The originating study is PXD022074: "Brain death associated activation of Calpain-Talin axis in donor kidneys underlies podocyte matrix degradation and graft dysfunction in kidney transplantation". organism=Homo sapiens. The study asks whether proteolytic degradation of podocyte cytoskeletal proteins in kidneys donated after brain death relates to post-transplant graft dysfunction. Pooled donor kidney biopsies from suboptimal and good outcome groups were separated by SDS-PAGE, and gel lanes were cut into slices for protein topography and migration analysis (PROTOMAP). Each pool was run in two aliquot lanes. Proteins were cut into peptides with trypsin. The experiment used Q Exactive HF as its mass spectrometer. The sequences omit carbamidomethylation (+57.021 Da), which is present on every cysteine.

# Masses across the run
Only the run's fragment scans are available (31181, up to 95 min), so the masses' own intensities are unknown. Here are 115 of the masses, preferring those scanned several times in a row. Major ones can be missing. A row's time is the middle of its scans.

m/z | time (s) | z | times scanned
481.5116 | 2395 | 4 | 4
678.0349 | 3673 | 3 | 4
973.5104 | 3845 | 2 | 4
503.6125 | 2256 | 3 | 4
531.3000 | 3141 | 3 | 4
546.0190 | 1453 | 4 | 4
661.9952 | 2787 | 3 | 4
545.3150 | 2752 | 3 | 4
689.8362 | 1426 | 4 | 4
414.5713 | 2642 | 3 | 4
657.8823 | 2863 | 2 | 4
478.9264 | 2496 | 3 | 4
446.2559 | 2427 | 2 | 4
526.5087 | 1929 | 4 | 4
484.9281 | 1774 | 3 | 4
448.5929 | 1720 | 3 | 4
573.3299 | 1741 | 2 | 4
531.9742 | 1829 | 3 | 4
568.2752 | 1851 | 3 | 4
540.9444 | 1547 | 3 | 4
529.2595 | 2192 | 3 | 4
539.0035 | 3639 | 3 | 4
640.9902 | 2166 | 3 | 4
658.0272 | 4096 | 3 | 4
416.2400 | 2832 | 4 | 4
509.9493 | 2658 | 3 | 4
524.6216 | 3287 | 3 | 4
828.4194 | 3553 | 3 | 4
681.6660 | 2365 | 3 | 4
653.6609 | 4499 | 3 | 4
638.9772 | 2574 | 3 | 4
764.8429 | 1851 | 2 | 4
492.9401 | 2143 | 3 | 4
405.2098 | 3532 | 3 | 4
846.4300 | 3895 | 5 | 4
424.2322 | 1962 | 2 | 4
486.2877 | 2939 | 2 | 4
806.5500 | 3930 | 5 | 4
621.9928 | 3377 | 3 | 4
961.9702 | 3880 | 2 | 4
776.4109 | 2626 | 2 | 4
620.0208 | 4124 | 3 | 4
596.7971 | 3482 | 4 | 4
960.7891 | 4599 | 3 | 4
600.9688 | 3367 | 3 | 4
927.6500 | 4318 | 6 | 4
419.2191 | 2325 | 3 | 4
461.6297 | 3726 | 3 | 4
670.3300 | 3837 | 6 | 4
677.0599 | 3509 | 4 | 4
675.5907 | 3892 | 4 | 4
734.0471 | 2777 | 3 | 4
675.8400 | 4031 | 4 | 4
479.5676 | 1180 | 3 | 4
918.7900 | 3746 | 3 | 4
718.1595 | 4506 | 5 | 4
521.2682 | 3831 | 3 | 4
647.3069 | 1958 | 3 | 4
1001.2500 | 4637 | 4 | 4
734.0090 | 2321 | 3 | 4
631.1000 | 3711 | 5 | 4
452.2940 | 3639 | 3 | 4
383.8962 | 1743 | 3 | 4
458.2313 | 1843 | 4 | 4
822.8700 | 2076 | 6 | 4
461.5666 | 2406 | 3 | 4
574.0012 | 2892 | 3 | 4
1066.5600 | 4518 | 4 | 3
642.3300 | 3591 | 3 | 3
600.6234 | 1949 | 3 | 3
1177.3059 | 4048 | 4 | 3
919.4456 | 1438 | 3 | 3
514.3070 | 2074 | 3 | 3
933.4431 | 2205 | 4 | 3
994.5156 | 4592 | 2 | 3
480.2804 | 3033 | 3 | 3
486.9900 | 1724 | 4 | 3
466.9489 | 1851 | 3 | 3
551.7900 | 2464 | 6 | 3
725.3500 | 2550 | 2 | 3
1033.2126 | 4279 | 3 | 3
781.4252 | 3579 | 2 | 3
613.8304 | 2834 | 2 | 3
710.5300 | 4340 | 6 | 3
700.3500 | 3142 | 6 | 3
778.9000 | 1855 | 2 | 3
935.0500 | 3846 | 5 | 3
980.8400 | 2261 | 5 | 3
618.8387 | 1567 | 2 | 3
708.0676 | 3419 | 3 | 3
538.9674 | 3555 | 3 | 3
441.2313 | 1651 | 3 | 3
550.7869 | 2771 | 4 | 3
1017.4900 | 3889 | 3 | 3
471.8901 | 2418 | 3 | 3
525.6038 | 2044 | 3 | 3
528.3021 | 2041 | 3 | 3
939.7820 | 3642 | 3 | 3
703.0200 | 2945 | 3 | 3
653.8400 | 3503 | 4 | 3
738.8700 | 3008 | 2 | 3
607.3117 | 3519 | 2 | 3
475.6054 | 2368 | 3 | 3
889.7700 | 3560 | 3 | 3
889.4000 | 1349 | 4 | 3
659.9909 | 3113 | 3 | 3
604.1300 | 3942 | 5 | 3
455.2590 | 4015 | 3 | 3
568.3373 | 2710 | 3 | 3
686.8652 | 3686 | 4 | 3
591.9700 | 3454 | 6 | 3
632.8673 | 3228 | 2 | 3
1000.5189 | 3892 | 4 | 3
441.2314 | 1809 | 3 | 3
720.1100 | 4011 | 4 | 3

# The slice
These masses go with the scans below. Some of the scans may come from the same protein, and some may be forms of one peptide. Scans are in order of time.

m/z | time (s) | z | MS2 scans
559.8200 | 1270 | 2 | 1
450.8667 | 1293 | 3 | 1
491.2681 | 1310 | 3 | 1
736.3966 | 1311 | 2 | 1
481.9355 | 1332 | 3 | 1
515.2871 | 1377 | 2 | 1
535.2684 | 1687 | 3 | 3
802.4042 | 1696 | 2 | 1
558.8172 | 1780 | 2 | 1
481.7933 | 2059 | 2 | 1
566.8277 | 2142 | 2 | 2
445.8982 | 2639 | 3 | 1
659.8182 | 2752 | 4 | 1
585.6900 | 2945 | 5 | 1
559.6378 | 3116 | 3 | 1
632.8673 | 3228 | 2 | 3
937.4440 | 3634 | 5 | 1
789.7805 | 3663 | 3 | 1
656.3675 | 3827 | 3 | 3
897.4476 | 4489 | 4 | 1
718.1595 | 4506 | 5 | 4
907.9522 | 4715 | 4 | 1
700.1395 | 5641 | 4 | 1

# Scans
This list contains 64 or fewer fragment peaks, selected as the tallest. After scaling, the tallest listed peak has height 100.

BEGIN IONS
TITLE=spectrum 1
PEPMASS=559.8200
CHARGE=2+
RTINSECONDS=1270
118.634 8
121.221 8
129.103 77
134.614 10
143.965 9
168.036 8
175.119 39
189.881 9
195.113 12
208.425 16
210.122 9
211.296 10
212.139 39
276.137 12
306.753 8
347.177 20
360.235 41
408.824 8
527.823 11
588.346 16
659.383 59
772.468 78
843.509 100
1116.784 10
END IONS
Annotation:
175.119,y1 +R
360.235,y3 +GK
588.346,y5 +VE
659.383,y6 +A
772.468,y7 +L
843.509,y8 +A
276.137,b2 +M(ox)K
347.177,b3 +A
212.139,b2-CH4SO
527.823,precursor-CH4SO^2
Suggested sequence: M(ox)KALAVEGKR - 99%
Source protein: Spectrin beta chain, non-erythrocytic 1 (SPTBN1, Q01082) (or a close relative)

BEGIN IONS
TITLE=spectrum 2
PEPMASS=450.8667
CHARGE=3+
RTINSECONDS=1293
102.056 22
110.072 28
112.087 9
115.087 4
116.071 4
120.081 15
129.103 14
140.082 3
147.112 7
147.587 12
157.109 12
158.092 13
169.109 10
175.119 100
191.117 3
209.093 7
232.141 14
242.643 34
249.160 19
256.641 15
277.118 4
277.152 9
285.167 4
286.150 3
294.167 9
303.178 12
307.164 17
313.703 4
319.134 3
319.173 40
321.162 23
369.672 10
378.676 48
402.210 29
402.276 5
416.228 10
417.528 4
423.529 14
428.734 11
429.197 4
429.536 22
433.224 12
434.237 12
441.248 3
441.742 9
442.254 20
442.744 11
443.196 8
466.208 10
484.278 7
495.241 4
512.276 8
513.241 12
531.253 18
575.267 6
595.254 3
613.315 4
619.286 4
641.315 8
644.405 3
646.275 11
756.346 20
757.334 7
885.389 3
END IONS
Annotation:
175.119,y1 +R
232.141,y2 +G
319.173,y3 +S
466.208,y4 +M(ox)
595.254,y5 +E
294.167,b2 +HR
147.587,b2^2
512.276,b4 +AF
256.641,b4^2
641.315,b5 +E
321.162,b5^2
756.346,b6 +D
378.676,b6^2
885.389,b7 +E
443.196,b7^2
157.109,y1-H2O
158.092,y1-NH3
402.210,y4-CH4SO
531.253,y5-CH4SO
495.241,b4-NH3
369.672,b6-H2O^2
484.278,a4
429.536,precursor-CH4SO^3
277.118,internal FE
102.056,immonium E
110.072,immonium H
112.087,immonium R-NH3
120.081,immonium F
Suggested sequence: HRAFEDEM(ox)SGR - 99%
Source protein: Spectrin beta chain, non-erythrocytic 1 (SPTBN1, Q01082)

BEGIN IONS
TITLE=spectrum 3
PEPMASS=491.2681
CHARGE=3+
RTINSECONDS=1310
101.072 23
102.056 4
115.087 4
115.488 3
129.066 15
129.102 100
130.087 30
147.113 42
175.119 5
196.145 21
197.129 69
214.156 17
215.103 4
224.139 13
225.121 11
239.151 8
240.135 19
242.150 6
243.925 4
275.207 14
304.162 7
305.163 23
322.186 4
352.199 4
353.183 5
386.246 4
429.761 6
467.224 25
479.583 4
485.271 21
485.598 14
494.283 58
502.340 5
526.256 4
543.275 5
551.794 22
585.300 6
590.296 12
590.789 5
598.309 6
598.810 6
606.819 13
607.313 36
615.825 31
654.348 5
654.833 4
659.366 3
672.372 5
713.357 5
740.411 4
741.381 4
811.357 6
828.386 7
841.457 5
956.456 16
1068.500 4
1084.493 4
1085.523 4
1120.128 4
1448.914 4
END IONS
Annotation:
147.113,y1 +K
275.207,y2 +K
429.761,y7^2
494.283,y8^2 +E
551.794,y9^2 +D
615.825,y10^2 +Q
672.372,y11^2 +L
242.150,b2 +QL
129.102,y1-H2O
130.087,y1-NH3
606.819,y10-H2O^2
607.313,y10-NH3^2
224.139,b2-H2O
225.121,b2-NH3
352.199,b3-H2O
353.183,b3-NH3
467.224,b4-H2O
526.256,b9-H2O^2
590.296,b10-H2O^2
590.789,b10-NH3^2
654.833,b11-NH3^2
101.072,a1
214.156,a2
102.056,immonium E
Suggested sequence: QLQDEREAVQKK - 99%
Source protein: a variant or close relative of Spectrin beta chain, non-erythrocytic 1 (SPTBN1, Q01082)

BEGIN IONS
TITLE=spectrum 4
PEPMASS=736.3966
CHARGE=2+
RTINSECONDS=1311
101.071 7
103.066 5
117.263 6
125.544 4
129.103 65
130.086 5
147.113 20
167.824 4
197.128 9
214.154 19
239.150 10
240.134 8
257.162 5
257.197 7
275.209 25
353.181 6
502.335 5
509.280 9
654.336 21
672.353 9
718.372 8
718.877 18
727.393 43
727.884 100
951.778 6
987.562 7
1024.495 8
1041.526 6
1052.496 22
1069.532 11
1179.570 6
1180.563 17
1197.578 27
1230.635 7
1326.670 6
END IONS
Annotation:
147.113,y1 +K
275.209,y2 +K
502.335,y4 +VQ
987.562,y8
1230.635,y10 +QD
1069.532,b9
1197.578,b10 +Q
129.103,y1-H2O
130.086,y1-NH3
257.197,y2-H2O
353.181,b3-NH3
1052.496,b9-NH3
1179.570,b10-H2O
1180.563,b10-NH3
654.336,b11-H2O^2
101.071,a1
214.154,a2
1041.526,a9
727.393,precursor-H2O^2
727.884,precursor-NH3^2
257.162,internal QK
Suggested sequence: QLQDEREAVQKK - 99%
Source protein: a variant or close relative of Spectrin beta chain, non-erythrocytic 1 (SPTBN1, Q01082)

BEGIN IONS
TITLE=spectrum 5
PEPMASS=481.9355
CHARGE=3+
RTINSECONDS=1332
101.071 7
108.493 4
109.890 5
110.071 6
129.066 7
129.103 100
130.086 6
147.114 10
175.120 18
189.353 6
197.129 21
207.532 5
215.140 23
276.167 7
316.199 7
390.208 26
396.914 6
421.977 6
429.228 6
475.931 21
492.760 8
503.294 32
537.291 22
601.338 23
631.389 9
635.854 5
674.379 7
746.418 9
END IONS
Annotation:
175.120,y1 +R
276.167,y2 +T
390.208,y3 +N
503.294,y4 +L
631.389,y5 +K
316.199,y5^2
746.418,y6 +D
537.291,y9^2 +AQQ
601.338,y10^2 +K
429.228,y7-NH3^2
492.760,y8-H2O^2
215.140,a2
475.931,precursor-H2O^3
101.071,immonium Q
Suggested sequence: EIKAQQDKLNTR - 99%
Source protein: Spectrin beta chain, non-erythrocytic 1 (SPTBN1, Q01082)

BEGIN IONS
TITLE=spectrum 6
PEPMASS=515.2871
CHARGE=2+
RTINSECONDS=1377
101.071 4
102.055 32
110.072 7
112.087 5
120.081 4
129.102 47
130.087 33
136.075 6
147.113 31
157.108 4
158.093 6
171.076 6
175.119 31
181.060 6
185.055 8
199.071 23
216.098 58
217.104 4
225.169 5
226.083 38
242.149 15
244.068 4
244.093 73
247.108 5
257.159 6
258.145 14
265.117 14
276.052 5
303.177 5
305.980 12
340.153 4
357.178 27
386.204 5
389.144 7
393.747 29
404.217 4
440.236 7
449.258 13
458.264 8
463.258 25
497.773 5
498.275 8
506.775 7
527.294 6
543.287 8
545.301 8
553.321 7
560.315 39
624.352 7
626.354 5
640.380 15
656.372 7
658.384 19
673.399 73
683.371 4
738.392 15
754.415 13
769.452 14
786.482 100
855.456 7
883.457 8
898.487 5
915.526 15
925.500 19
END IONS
Annotation:
147.113,y1 +K
404.217,y3 +QE
560.315,y4 +R
673.399,y5 +I
786.482,y6 +L
393.747,y6^2
915.526,y7 +E
458.264,y7^2
244.093,b2 +NE
357.178,b3 +L
626.354,b5 +IR
754.415,b6 +Q
883.457,b7 +E
129.102,y1-H2O
130.087,y1-NH3
258.145,y2-H2O
386.204,y3-H2O
543.287,y4-NH3
656.372,y5-NH3
769.452,y6-NH3
898.487,y7-NH3
449.258,y7-H2O^2
226.083,b2-H2O
340.153,b3-NH3
216.098,a2
506.775,precursor-NH3^2
527.294,internal IRQE
101.071,immonium Q
102.055,immonium E
112.087,immonium R-NH3
Suggested sequence: NELIRQEK - 99%
Source protein: Spectrin beta chain, non-erythrocytic 1 (SPTBN1, Q01082) (or a close relative)

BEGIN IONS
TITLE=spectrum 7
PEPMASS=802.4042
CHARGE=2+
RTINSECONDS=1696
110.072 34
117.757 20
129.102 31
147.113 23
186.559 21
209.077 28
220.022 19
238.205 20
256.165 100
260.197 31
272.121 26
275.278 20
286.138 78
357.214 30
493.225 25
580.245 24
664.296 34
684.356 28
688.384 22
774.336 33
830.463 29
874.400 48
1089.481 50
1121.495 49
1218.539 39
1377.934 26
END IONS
Annotation:
147.113,y1 +K
260.197,y2 +I
830.463,y7
493.225,b4
774.336,b7 +SGH
129.102,y1-H2O
664.296,b12-NH3^2
684.356,internal PSEKEI
110.072,immonium H
Suggested sequence: (pyro)-QLMHSGHPSEKEIK - 90%
Source protein: Spectrin beta chain, non-erythrocytic 1 (SPTBN1, Q01082)

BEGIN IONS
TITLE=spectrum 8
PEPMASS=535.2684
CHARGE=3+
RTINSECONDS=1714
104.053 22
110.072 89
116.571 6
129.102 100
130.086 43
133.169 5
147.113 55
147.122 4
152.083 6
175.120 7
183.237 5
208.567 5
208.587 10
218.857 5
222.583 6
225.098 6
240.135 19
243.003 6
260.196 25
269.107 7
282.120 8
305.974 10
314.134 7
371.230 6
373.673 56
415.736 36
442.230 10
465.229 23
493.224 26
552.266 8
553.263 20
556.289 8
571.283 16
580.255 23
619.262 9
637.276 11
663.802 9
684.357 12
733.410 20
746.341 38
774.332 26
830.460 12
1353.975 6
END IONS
Same neutral mass as scan 7, in a different charge state and at about the same time. The peaks in common include that scan's b4, b7, y1, y2 and y7.
Annotation:
147.113,y1 +K
260.196,y2 +I
733.410,y6
830.460,y7 +P
415.736,y7^2
556.289,y10^2 +SGH
493.224,b4
580.255,b5 +S
637.276,b6 +G
774.332,b7 +H
129.102,y1-H2O
130.086,y1-NH3
371.230,y3-H2O
282.120,b5-NH3^2
619.262,b6-H2O
663.802,b12-H2O^2
465.229,a4
746.341,a7
225.098,internal HS
269.107,internal MH
314.134,internal PSE
442.230,internal PSEK
684.357,internal PSEKEI
104.053,immonium M
110.072,immonium H
Suggested sequence: (pyro)-QLMHSGHPSEKEIK - 99%
Source protein: Spectrin beta chain, non-erythrocytic 1 (SPTBN1, Q01082)

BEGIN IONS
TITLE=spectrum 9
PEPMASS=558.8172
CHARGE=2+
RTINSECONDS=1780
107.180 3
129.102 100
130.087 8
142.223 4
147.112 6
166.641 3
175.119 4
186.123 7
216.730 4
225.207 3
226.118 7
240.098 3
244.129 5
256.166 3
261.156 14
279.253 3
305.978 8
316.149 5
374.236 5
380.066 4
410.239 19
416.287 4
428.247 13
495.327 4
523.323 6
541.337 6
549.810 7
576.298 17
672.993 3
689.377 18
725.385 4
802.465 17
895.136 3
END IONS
Annotation:
147.112,y1 +K
261.156,y2 +N
374.236,y3 +I
576.298,y5 +SD
689.377,y6 +I
802.465,y7 +L
428.247,b4
541.337,b5 +I
129.102,y1-H2O
130.087,y1-NH3
244.129,y2-NH3
410.239,b4-H2O
523.323,b5-H2O
725.385,b7-H2O
549.810,precursor-H2O^2
186.123,internal GK
316.149,internal ISD
Suggested sequence: EGKLISDINK - 99%
Source protein: Spectrin beta chain, non-erythrocytic 1 (SPTBN1, Q01082)

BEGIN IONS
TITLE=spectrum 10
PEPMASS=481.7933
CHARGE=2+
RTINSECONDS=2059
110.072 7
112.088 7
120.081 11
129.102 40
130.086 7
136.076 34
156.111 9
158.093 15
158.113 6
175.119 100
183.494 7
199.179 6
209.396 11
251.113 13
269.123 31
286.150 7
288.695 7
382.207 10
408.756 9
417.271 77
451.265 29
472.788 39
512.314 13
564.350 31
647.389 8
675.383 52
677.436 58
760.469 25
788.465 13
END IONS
Annotation:
175.119,y1 +R
451.265,y3 +YI
564.350,y4 +I
677.436,y5 +I
417.271,y6^2 +R
286.150,b2 +ER
512.314,b4 +II
675.383,b5 +Y
788.465,b6 +I
158.093,y1-NH3
408.756,y6-NH3^2
269.123,b2-NH3
382.207,b3-NH3
647.389,a5
760.469,a6
472.788,precursor-H2O^2
112.088,immonium R-NH3
136.076,immonium Y
Suggested sequence: ERIIYIR - 99%
Source protein: Spectrin beta chain, non-erythrocytic 1 (SPTBN1, Q01082)

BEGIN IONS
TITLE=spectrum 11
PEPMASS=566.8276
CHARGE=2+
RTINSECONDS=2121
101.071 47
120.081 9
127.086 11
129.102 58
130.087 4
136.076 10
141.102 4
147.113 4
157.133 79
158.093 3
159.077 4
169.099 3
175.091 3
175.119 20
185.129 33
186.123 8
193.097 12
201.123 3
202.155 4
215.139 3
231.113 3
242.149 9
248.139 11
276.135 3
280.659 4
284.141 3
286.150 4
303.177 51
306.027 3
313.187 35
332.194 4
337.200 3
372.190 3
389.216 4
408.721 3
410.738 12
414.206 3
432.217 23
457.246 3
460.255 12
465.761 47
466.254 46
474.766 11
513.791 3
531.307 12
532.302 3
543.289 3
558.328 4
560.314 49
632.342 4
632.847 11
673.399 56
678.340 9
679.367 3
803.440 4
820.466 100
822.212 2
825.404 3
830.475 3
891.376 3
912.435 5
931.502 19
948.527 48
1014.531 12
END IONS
Annotation:
175.119,y1 +R
303.177,y2 +Q
432.217,y3 +E
560.314,y4 +K
280.659,y4^2
673.399,y5 +L
337.200,y5^2
820.466,y6 +F
410.738,y6^2
948.527,y7 +Q
474.766,y7^2
531.307,y8^2 +L
185.129,b2 +AL
313.187,b3 +Q
460.255,b4 +F
830.475,b7 +LKE
158.093,y1-NH3
286.150,y2-NH3
414.206,y3-H2O
543.289,y4-NH3
803.440,y6-NH3
931.502,y7-NH3
465.761,y7-H2O^2
466.254,y7-NH3^2
157.133,a2
242.149,internal LQ
248.139,internal QF-CO
276.135,internal QF
389.216,internal LQF
101.071,immonium Q
120.081,immonium F
Suggested sequence: ALQFLKEQR - 99%
Source protein: Spectrin beta chain, non-erythrocytic 1 (SPTBN1, Q01082) (or a close relative)

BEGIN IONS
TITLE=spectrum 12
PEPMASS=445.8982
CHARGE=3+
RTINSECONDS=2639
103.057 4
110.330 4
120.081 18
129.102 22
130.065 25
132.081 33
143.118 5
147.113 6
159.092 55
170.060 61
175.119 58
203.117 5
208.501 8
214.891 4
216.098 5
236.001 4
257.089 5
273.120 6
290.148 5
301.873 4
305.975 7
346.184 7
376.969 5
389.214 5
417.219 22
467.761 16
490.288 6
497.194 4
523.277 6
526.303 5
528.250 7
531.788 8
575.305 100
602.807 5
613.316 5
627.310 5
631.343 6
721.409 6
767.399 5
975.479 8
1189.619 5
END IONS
Annotation:
175.119,y1 +R
290.148,y2 +D
389.214,y3 +V
631.343,y5 +EL
467.761,y7^2 +FR
531.788,y8^2 +Q
575.305,y9^2 +S
273.120,y2-NH3
523.277,y8-NH3^2
216.098,internal SQ
120.081,immonium F
159.092,immonium W
Suggested sequence: WSQFRELVDR - 99%
Source protein: Spectrin beta chain, non-erythrocytic 1 (SPTBN1, Q01082)

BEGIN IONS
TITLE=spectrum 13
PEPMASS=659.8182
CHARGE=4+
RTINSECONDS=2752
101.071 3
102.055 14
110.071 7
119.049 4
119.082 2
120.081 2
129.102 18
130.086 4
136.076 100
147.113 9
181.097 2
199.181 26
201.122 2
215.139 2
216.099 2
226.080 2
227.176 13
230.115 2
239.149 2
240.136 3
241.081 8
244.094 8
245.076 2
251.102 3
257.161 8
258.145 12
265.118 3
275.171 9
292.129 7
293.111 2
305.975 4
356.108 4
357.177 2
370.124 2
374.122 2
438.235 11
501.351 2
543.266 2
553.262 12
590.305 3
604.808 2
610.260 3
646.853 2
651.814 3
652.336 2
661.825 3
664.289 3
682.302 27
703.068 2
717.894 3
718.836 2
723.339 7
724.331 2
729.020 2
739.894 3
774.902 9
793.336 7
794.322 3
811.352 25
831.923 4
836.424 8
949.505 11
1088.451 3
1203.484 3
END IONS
Annotation:
147.113,y1 +K
275.171,y2 +Q
438.235,y3 +Y
553.262,y4 +D
682.302,y5 +E
811.352,y6 +E
1088.451,y8 +NY
1203.484,y9 +D
227.176,b2 +LL
836.424,b7
949.505,b8 +I
774.902,b13^2
831.923,b14^2 +N
129.102,y1-H2O
130.086,y1-NH3
257.161,y2-H2O
258.145,y2-NH3
664.289,y5-H2O
793.336,y6-H2O
794.322,y6-NH3
652.336,b11-NH3^2
199.181,a2
215.139,internal LT
216.099,internal EN-CO
226.080,internal EN-H2O
230.115,internal TQ
244.094,internal EN
245.076,internal ED
265.118,internal YE-CO
292.129,internal YQ
293.111,internal YE
356.108,internal EED-H2O
357.177,internal ENI
374.122,internal EED
101.071,immonium Q
102.055,immonium E
110.071,immonium H
136.076,immonium Y
Suggested sequence: LLTQHENIKNEIDNYEEDYQK - 99%
Source protein: Spectrin beta chain, non-erythrocytic 1 (SPTBN1, Q01082)

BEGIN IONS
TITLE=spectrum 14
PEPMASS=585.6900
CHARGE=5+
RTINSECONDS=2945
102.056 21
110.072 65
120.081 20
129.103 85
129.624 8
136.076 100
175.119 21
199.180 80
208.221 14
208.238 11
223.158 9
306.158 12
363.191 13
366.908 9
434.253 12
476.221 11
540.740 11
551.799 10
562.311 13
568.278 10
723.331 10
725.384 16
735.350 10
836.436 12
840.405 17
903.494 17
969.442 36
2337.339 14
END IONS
Annotation:
175.119,y1 +R
306.158,y2 +M
434.253,y3 +K
562.311,y4 +Q
363.191,y5^2 +Y
840.405,y6 +D
969.442,y7 +E
476.221,y7-H2O^2
540.740,y8-H2O^2
199.180,a2
102.056,immonium E
110.072,immonium H
136.076,immonium Y
Suggested sequence: LLTQHENIKNEIDNYEEDYQKMR via the M+1 peak - 75% or LLTQHENIKN(deam)EIDNYEEDYQKMR - 5% or LLTQHENIKNEIDN(deam)YEEDYQKMR - 5%
The 1 Da shift has two readings: isotope or deamidation.
Source protein: Spectrin beta chain, non-erythrocytic 1 (SPTBN1, Q01082)

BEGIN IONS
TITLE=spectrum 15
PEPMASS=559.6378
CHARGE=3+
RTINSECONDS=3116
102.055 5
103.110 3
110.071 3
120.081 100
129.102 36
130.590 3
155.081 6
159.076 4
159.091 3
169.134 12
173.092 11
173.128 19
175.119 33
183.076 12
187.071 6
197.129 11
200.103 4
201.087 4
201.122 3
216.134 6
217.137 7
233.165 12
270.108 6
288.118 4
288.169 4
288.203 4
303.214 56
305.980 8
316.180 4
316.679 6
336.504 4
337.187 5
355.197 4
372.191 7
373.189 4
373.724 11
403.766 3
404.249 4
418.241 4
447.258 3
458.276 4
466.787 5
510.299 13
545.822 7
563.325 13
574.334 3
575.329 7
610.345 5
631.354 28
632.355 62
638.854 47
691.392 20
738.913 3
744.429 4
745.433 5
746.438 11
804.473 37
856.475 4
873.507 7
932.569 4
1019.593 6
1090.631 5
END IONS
Annotation:
175.119,y1 +R
288.203,y2 +L
563.325,y4 +QF
691.392,y5 +Q
804.473,y6 +L
932.569,y7 +K
466.787,y7^2
1019.593,y8 +S
510.299,y8^2
1090.631,y9 +A
545.822,y9^2
610.345,y10^2 +E
638.854,y11^2 +G
738.913,y13^2 +SL
201.087,b2 +EA
288.118,b3 +S
418.241,y3-NH3
458.276,y7-NH3^2
183.076,b2-H2O
270.108,b3-H2O
102.055,a1
173.092,a2
159.076,internal AS
173.128,internal SL-CO
187.071,internal GE
201.122,internal SL
216.134,internal SK
120.081,immonium F
Suggested sequence: EASLGEASKLQQFLR - 99%
Source protein: Spectrin beta chain, non-erythrocytic 1 (SPTBN1, Q01082)

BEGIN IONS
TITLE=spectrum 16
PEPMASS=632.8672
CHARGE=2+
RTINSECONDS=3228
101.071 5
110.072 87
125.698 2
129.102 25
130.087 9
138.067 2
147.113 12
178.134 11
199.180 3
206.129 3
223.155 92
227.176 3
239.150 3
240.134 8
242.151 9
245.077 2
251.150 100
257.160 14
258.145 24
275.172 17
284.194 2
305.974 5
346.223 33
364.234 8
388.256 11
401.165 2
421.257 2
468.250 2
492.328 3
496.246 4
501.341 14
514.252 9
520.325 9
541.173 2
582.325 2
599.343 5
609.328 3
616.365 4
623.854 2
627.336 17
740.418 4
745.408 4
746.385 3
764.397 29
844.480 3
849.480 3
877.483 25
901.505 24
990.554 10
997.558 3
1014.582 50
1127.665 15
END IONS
Annotation:
147.113,y1 +K
275.172,y2 +Q
388.256,y3 +L
501.341,y4 +L
616.365,y5 +D
745.408,y6 +E
844.480,y7 +V
901.505,y8 +G
1014.582,y9 +L
1127.665,y10 +L
251.150,b2 +HL
364.234,b3 +L
421.257,b4 +G
520.325,b5 +V
764.397,b7 +ED
877.483,b8 +L
990.554,b9 +L
129.102,y1-H2O
130.087,y1-NH3
257.160,y2-H2O
258.145,y2-NH3
599.343,y5-NH3
997.558,y9-NH3
346.223,b3-H2O
746.385,b7-H2O
223.155,a2
492.328,a5
849.480,a8
623.854,precursor-H2O^2
199.180,internal LL-CO
227.176,internal LL
242.151,internal LQ
245.077,internal ED
401.165,internal GVED
101.071,immonium Q
110.072,immonium H
Suggested sequence: HLLGVEDLLQK - 99%
Source protein: Spectrin beta chain, non-erythrocytic 1 (SPTBN1, Q01082)

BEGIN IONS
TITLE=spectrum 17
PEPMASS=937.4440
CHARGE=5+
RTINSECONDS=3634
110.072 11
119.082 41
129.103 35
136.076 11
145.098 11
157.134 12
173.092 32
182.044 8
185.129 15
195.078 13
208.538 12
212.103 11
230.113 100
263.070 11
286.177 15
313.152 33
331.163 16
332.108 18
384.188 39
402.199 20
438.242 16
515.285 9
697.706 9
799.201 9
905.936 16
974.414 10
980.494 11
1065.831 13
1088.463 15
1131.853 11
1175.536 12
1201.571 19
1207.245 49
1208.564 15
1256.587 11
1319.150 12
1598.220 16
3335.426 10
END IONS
Annotation:
438.242,y3 +YQK
974.414,y7
1088.463,y8 +N
1207.245,y30^3
230.113,b2 +TQ
331.163,b3 +T
402.199,b4 +A
515.285,b5 +I
129.103,y1-H2O
212.103,b2-H2O
313.152,b3-H2O
384.188,b4-H2O
145.098,internal TA-CO
157.134,internal AI-CO
173.092,internal TA
185.129,internal AI
263.070,internal DM(ox)
286.177,internal TAI
332.108,internal SED
110.072,immonium H
136.076,immonium Y
Suggested sequence: TQTAIASEDM(ox)PNTLTEAEKLLTQHENIKNEIDNYEEDYQK - 60% or something unlisted - 40%
Source protein: Spectrin beta chain, non-erythrocytic 1 (SPTBN1, Q01082), if the peptide is right

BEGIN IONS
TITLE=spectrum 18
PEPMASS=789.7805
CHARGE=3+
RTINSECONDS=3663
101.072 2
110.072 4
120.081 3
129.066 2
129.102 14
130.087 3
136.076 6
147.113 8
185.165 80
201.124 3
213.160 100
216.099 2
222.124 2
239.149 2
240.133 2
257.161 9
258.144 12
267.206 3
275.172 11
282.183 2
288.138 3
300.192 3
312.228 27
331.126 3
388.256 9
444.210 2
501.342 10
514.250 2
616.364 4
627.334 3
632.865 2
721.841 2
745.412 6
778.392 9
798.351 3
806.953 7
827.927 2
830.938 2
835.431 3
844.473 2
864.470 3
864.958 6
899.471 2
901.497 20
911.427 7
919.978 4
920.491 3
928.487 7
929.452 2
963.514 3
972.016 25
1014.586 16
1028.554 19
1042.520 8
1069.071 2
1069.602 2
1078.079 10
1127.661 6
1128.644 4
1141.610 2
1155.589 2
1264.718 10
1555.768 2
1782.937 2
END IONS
Relative to scan 16, this peptide measures about 1102.60 Da heavier. Recurring here: that scan's y3, y4, y5, y6, y7, y8, y9 and y10.
Annotation:
147.113,y1 +K
275.172,y2 +Q
388.256,y3 +L
501.342,y4 +L
616.364,y5 +D
745.412,y6 +E
844.473,y7 +V
901.497,y8 +G
1014.586,y9 +L
1127.661,y10 +L
1264.718,y11 +H
632.865,y11^2
806.953,y14^2 +YGK
864.470,y15^2 +D
928.487,y16^2 +Q
972.016,y17^2 +S
1028.554,y18^2 +L
1078.079,y19^2 +V
213.160,b2 +VL
312.228,b3 +V
129.102,y1-H2O
130.087,y1-NH3
257.161,y2-H2O
258.144,y2-NH3
919.978,y16-NH3^2
963.514,y17-NH3^2
1069.071,y19-H2O^2
185.165,a2
201.124,internal LS
216.099,internal SQ
282.183,internal VLS-H2O
300.192,internal VLS
331.126,internal SQD
444.210,internal LSQD
101.072,immonium Q
110.072,immonium H
136.076,immonium Y
Suggested sequence: VLVLSQDYGKHLLGVEDLLQK - 99%
Source protein: Spectrin beta chain, non-erythrocytic 1 (SPTBN1, Q01082)

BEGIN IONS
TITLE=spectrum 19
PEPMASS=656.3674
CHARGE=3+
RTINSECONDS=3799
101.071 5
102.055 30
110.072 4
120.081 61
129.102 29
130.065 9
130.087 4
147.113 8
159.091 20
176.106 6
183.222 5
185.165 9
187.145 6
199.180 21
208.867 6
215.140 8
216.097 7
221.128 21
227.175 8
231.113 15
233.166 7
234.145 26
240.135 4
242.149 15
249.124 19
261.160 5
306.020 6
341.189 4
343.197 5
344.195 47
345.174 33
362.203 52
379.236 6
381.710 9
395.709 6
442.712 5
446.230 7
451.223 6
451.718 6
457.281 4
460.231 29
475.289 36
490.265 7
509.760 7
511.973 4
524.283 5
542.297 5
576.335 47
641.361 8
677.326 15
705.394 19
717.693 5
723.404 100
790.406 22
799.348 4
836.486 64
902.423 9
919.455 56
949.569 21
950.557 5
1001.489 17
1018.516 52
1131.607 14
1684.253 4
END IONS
Annotation:
147.113,y1 +K
234.145,y2 +S
362.203,y3 +Q
475.289,y4 +I
576.335,y5 +T
723.404,y6 +F
836.486,y7 +L
949.569,y8 +L
249.124,b2 +FT
677.326,b6
790.406,b7 +L
395.709,b7^2
919.455,b8 +E
460.231,b8^2
1018.516,b9 +V
509.760,b9^2
1131.607,b10 +L
129.102,y1-H2O
130.087,y1-NH3
344.195,y3-H2O
345.174,y3-NH3
457.281,y4-H2O
705.394,y6-H2O
231.113,b2-H2O
902.423,b8-NH3
451.223,b8-H2O^2
451.718,b8-NH3^2
1001.489,b9-NH3
221.128,a2
187.145,internal TI-CO
199.180,internal LL-CO
215.140,internal TI
216.097,internal QS
227.175,internal LL
233.166,internal LF-CO
242.149,internal IQ
261.160,internal LF
343.197,internal TIQ
490.265,internal FTIQ
101.071,immonium Q
102.055,immonium E
120.081,immonium F
Suggested sequence: FTEKGNLEVLLFTIQSK - 99%
Source protein: Spectrin beta chain, non-erythrocytic 1 (SPTBN1, Q01082) (or a close relative)

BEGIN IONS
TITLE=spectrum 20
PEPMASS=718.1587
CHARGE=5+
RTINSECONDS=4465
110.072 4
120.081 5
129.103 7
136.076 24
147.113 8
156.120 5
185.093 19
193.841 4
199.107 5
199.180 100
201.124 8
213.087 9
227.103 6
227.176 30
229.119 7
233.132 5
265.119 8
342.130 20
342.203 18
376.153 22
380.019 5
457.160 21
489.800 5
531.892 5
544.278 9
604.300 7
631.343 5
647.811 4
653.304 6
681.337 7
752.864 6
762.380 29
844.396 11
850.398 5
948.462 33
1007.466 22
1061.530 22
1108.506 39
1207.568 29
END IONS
Annotation:
147.113,y1 +K
544.278,y4 +YFS
681.337,y5 +H
844.396,y6 +Y
1007.466,y7 +Y
1108.506,y8 +T
604.300,y9^2 +V
227.176,b2 +LL
342.203,b3 +D
129.103,y1-H2O
199.180,a2
185.093,internal DP-CO
199.107,internal PE-CO
201.124,internal IS
213.087,internal DP
227.103,internal PE
229.119,internal LD
265.119,internal TY
342.130,internal DPE
457.160,internal DPED
110.072,immonium H
120.081,immonium F
136.076,immonium Y
Suggested sequence: LLDPEDISVDHPDEKSIITYVVTYYHYFSK - 90%
Source protein: Spectrin beta chain, non-erythrocytic 1 (SPTBN1, Q01082)

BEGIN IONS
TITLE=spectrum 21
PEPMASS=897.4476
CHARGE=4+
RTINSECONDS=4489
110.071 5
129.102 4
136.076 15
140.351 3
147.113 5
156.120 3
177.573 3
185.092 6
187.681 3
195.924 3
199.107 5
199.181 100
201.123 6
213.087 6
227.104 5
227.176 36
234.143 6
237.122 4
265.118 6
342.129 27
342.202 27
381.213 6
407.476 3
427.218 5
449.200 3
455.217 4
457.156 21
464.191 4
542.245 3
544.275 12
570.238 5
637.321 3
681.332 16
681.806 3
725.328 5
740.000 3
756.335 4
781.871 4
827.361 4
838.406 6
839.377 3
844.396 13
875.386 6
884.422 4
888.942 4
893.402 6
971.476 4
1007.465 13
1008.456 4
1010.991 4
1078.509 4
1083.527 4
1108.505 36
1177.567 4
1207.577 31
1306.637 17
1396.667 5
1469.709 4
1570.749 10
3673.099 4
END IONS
Same neutral mass as scan 20, in a different charge state and at about the same time. Shared peaks include scan 20's b2, b3, y1, y4, y5, y6, y7 and y8.
Annotation:
147.113,y1 +K
234.143,y2 +S
381.213,y3 +F
544.275,y4 +Y
681.332,y5 +H
844.396,y6 +Y
1007.465,y7 +Y
1108.505,y8 +T
1207.577,y9 +V
1306.637,y10 +V
1469.709,y11 +Y
1570.749,y12 +T
227.176,b2 +LL
342.202,b3 +D
129.102,y1-H2O
827.361,y6-NH3
199.181,a2
185.092,internal DP-CO
199.107,internal PE-CO
201.123,internal IS
213.087,internal DP
227.104,internal PE
237.122,internal TY-CO
265.118,internal TY
342.129,internal DPE
457.156,internal DPED
464.191,internal YYH
542.245,internal PEDIS
110.071,immonium H
136.076,immonium Y
Suggested sequence: LLDPEDISVDHPDEKSIITYVVTYYHYFSK - 90%
Source protein: Spectrin beta chain, non-erythrocytic 1 (SPTBN1, Q01082)

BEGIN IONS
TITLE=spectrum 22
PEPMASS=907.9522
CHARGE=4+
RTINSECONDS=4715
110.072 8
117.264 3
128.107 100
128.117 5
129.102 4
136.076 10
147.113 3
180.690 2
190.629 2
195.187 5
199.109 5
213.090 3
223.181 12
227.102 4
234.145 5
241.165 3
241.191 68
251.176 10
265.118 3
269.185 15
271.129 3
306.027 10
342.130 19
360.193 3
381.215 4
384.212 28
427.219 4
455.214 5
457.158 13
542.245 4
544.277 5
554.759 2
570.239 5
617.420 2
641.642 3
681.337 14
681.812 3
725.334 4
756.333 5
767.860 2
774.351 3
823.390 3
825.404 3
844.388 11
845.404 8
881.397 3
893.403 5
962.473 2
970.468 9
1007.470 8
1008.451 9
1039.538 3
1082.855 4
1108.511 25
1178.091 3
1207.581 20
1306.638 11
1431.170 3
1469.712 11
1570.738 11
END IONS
Against scan 21, this peptide measures about 42.02 Da heavier. Recurring here: scan 21's y4, y5, y6, y7, y8, y9, y10 and y11. Shifted by that mass: scan 21's b3 to 384.212.
Annotation:
147.113,y1 +K
234.145,y2 +S
381.215,y3 +F
544.277,y4 +Y
681.337,y5 +H
844.388,y6 +Y
1007.470,y7 +Y
1108.511,y8 +T
554.759,y8^2
1207.581,y9 +V
1306.638,y10 +V
1469.712,y11 +Y
269.185,b2 +(ac)-LL
384.212,b3 +D
725.334,b6 +PED
129.102,y1-H2O
251.176,b2-H2O
128.107,a1
241.191,a2
199.109,internal PE-CO
227.102,internal PE
265.118,internal TY
342.130,internal DPE
455.214,internal LDPE
457.158,internal DPED
542.245,internal PEDIS
110.072,immonium H
136.076,immonium Y
Suggested sequence: (ac)-LLDPEDISVDHPDEKSIITYVVTYYHYFSK - 85% or something unlisted - 15%
Source protein: Spectrin beta chain, non-erythrocytic 1 (SPTBN1, Q01082)

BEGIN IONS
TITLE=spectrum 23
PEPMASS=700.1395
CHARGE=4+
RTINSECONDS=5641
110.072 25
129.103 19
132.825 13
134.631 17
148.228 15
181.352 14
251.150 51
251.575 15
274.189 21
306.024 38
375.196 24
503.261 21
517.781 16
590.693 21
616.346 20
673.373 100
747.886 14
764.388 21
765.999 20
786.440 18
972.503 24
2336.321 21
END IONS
Annotation:
375.196,y3 +AER
503.261,y4 +Q
616.346,y5 +I
673.373,y6 +G
786.440,y7 +I
972.503,y9 +AD
251.150,b2 +HL
764.388,b7
110.072,immonium H
Suggested sequence: HLLGVEDLLQKHTLVEADIGIQAER - 90%
Source protein: Spectrin beta chain, non-erythrocytic 1 (SPTBN1, Q01082)

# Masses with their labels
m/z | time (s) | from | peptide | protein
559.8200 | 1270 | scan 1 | M(ox)KALAVEGKR | SPTBN1 (or a close relative)
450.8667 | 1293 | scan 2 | HRAFEDEM(ox)SGR | SPTBN1
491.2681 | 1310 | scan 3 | QLQDEREAVQKK | a variant or close relative of SPTBN1
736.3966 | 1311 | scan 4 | QLQDEREAVQKK | a variant or close relative of SPTBN1
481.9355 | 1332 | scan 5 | EIKAQQDKLNTR | SPTBN1
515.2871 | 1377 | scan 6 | NELIRQEK | SPTBN1 (or a close relative)
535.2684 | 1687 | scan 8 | (pyro)-QLMHSGHPSEKEIK | SPTBN1
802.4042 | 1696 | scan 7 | (pyro)-QLMHSGHPSEKEIK | SPTBN1
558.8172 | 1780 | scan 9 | EGKLISDINK | SPTBN1
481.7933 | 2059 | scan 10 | ERIIYIR | SPTBN1
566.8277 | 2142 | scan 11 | ALQFLKEQR | SPTBN1 (or a close relative)
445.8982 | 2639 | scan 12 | WSQFRELVDR | SPTBN1
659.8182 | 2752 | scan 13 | LLTQHENIKNEIDNYEEDYQK | SPTBN1
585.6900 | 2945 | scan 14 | LLTQHENIKNEIDNYEEDYQKMR via the M+1 peak (uncertain) | SPTBN1
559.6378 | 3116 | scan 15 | EASLGEASKLQQFLR | SPTBN1
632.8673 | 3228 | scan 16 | HLLGVEDLLQK | SPTBN1
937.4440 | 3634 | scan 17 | TQTAIASEDM(ox)PNTLTEAEKLLTQHENIKNEIDNYEEDYQK (uncertain) | SPTBN1, if the peptide is right
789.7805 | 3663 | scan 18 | VLVLSQDYGKHLLGVEDLLQK | SPTBN1
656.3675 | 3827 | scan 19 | FTEKGNLEVLLFTIQSK | SPTBN1 (or a close relative)
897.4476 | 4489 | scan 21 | LLDPEDISVDHPDEKSIITYVVTYYHYFSK | SPTBN1
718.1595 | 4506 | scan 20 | LLDPEDISVDHPDEKSIITYVVTYYHYFSK | SPTBN1
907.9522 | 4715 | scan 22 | (ac)-LLDPEDISVDHPDEKSIITYVVTYYHYFSK | SPTBN1
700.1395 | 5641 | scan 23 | HLLGVEDLLQKHTLVEADIGIQAER | SPTBN1

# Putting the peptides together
- Scans 1, 2, 3, 4, 5, 6, 7, 8, 9, 10, 11, 12, 13, 14, 15, 16, 18, 19, 20, 21, 22 and 23: 18 peptides of Spectrin beta chain, non-erythrocytic 1 (SPTBN1, Q01082) or of its close relatives. Scan 17 may belong here too.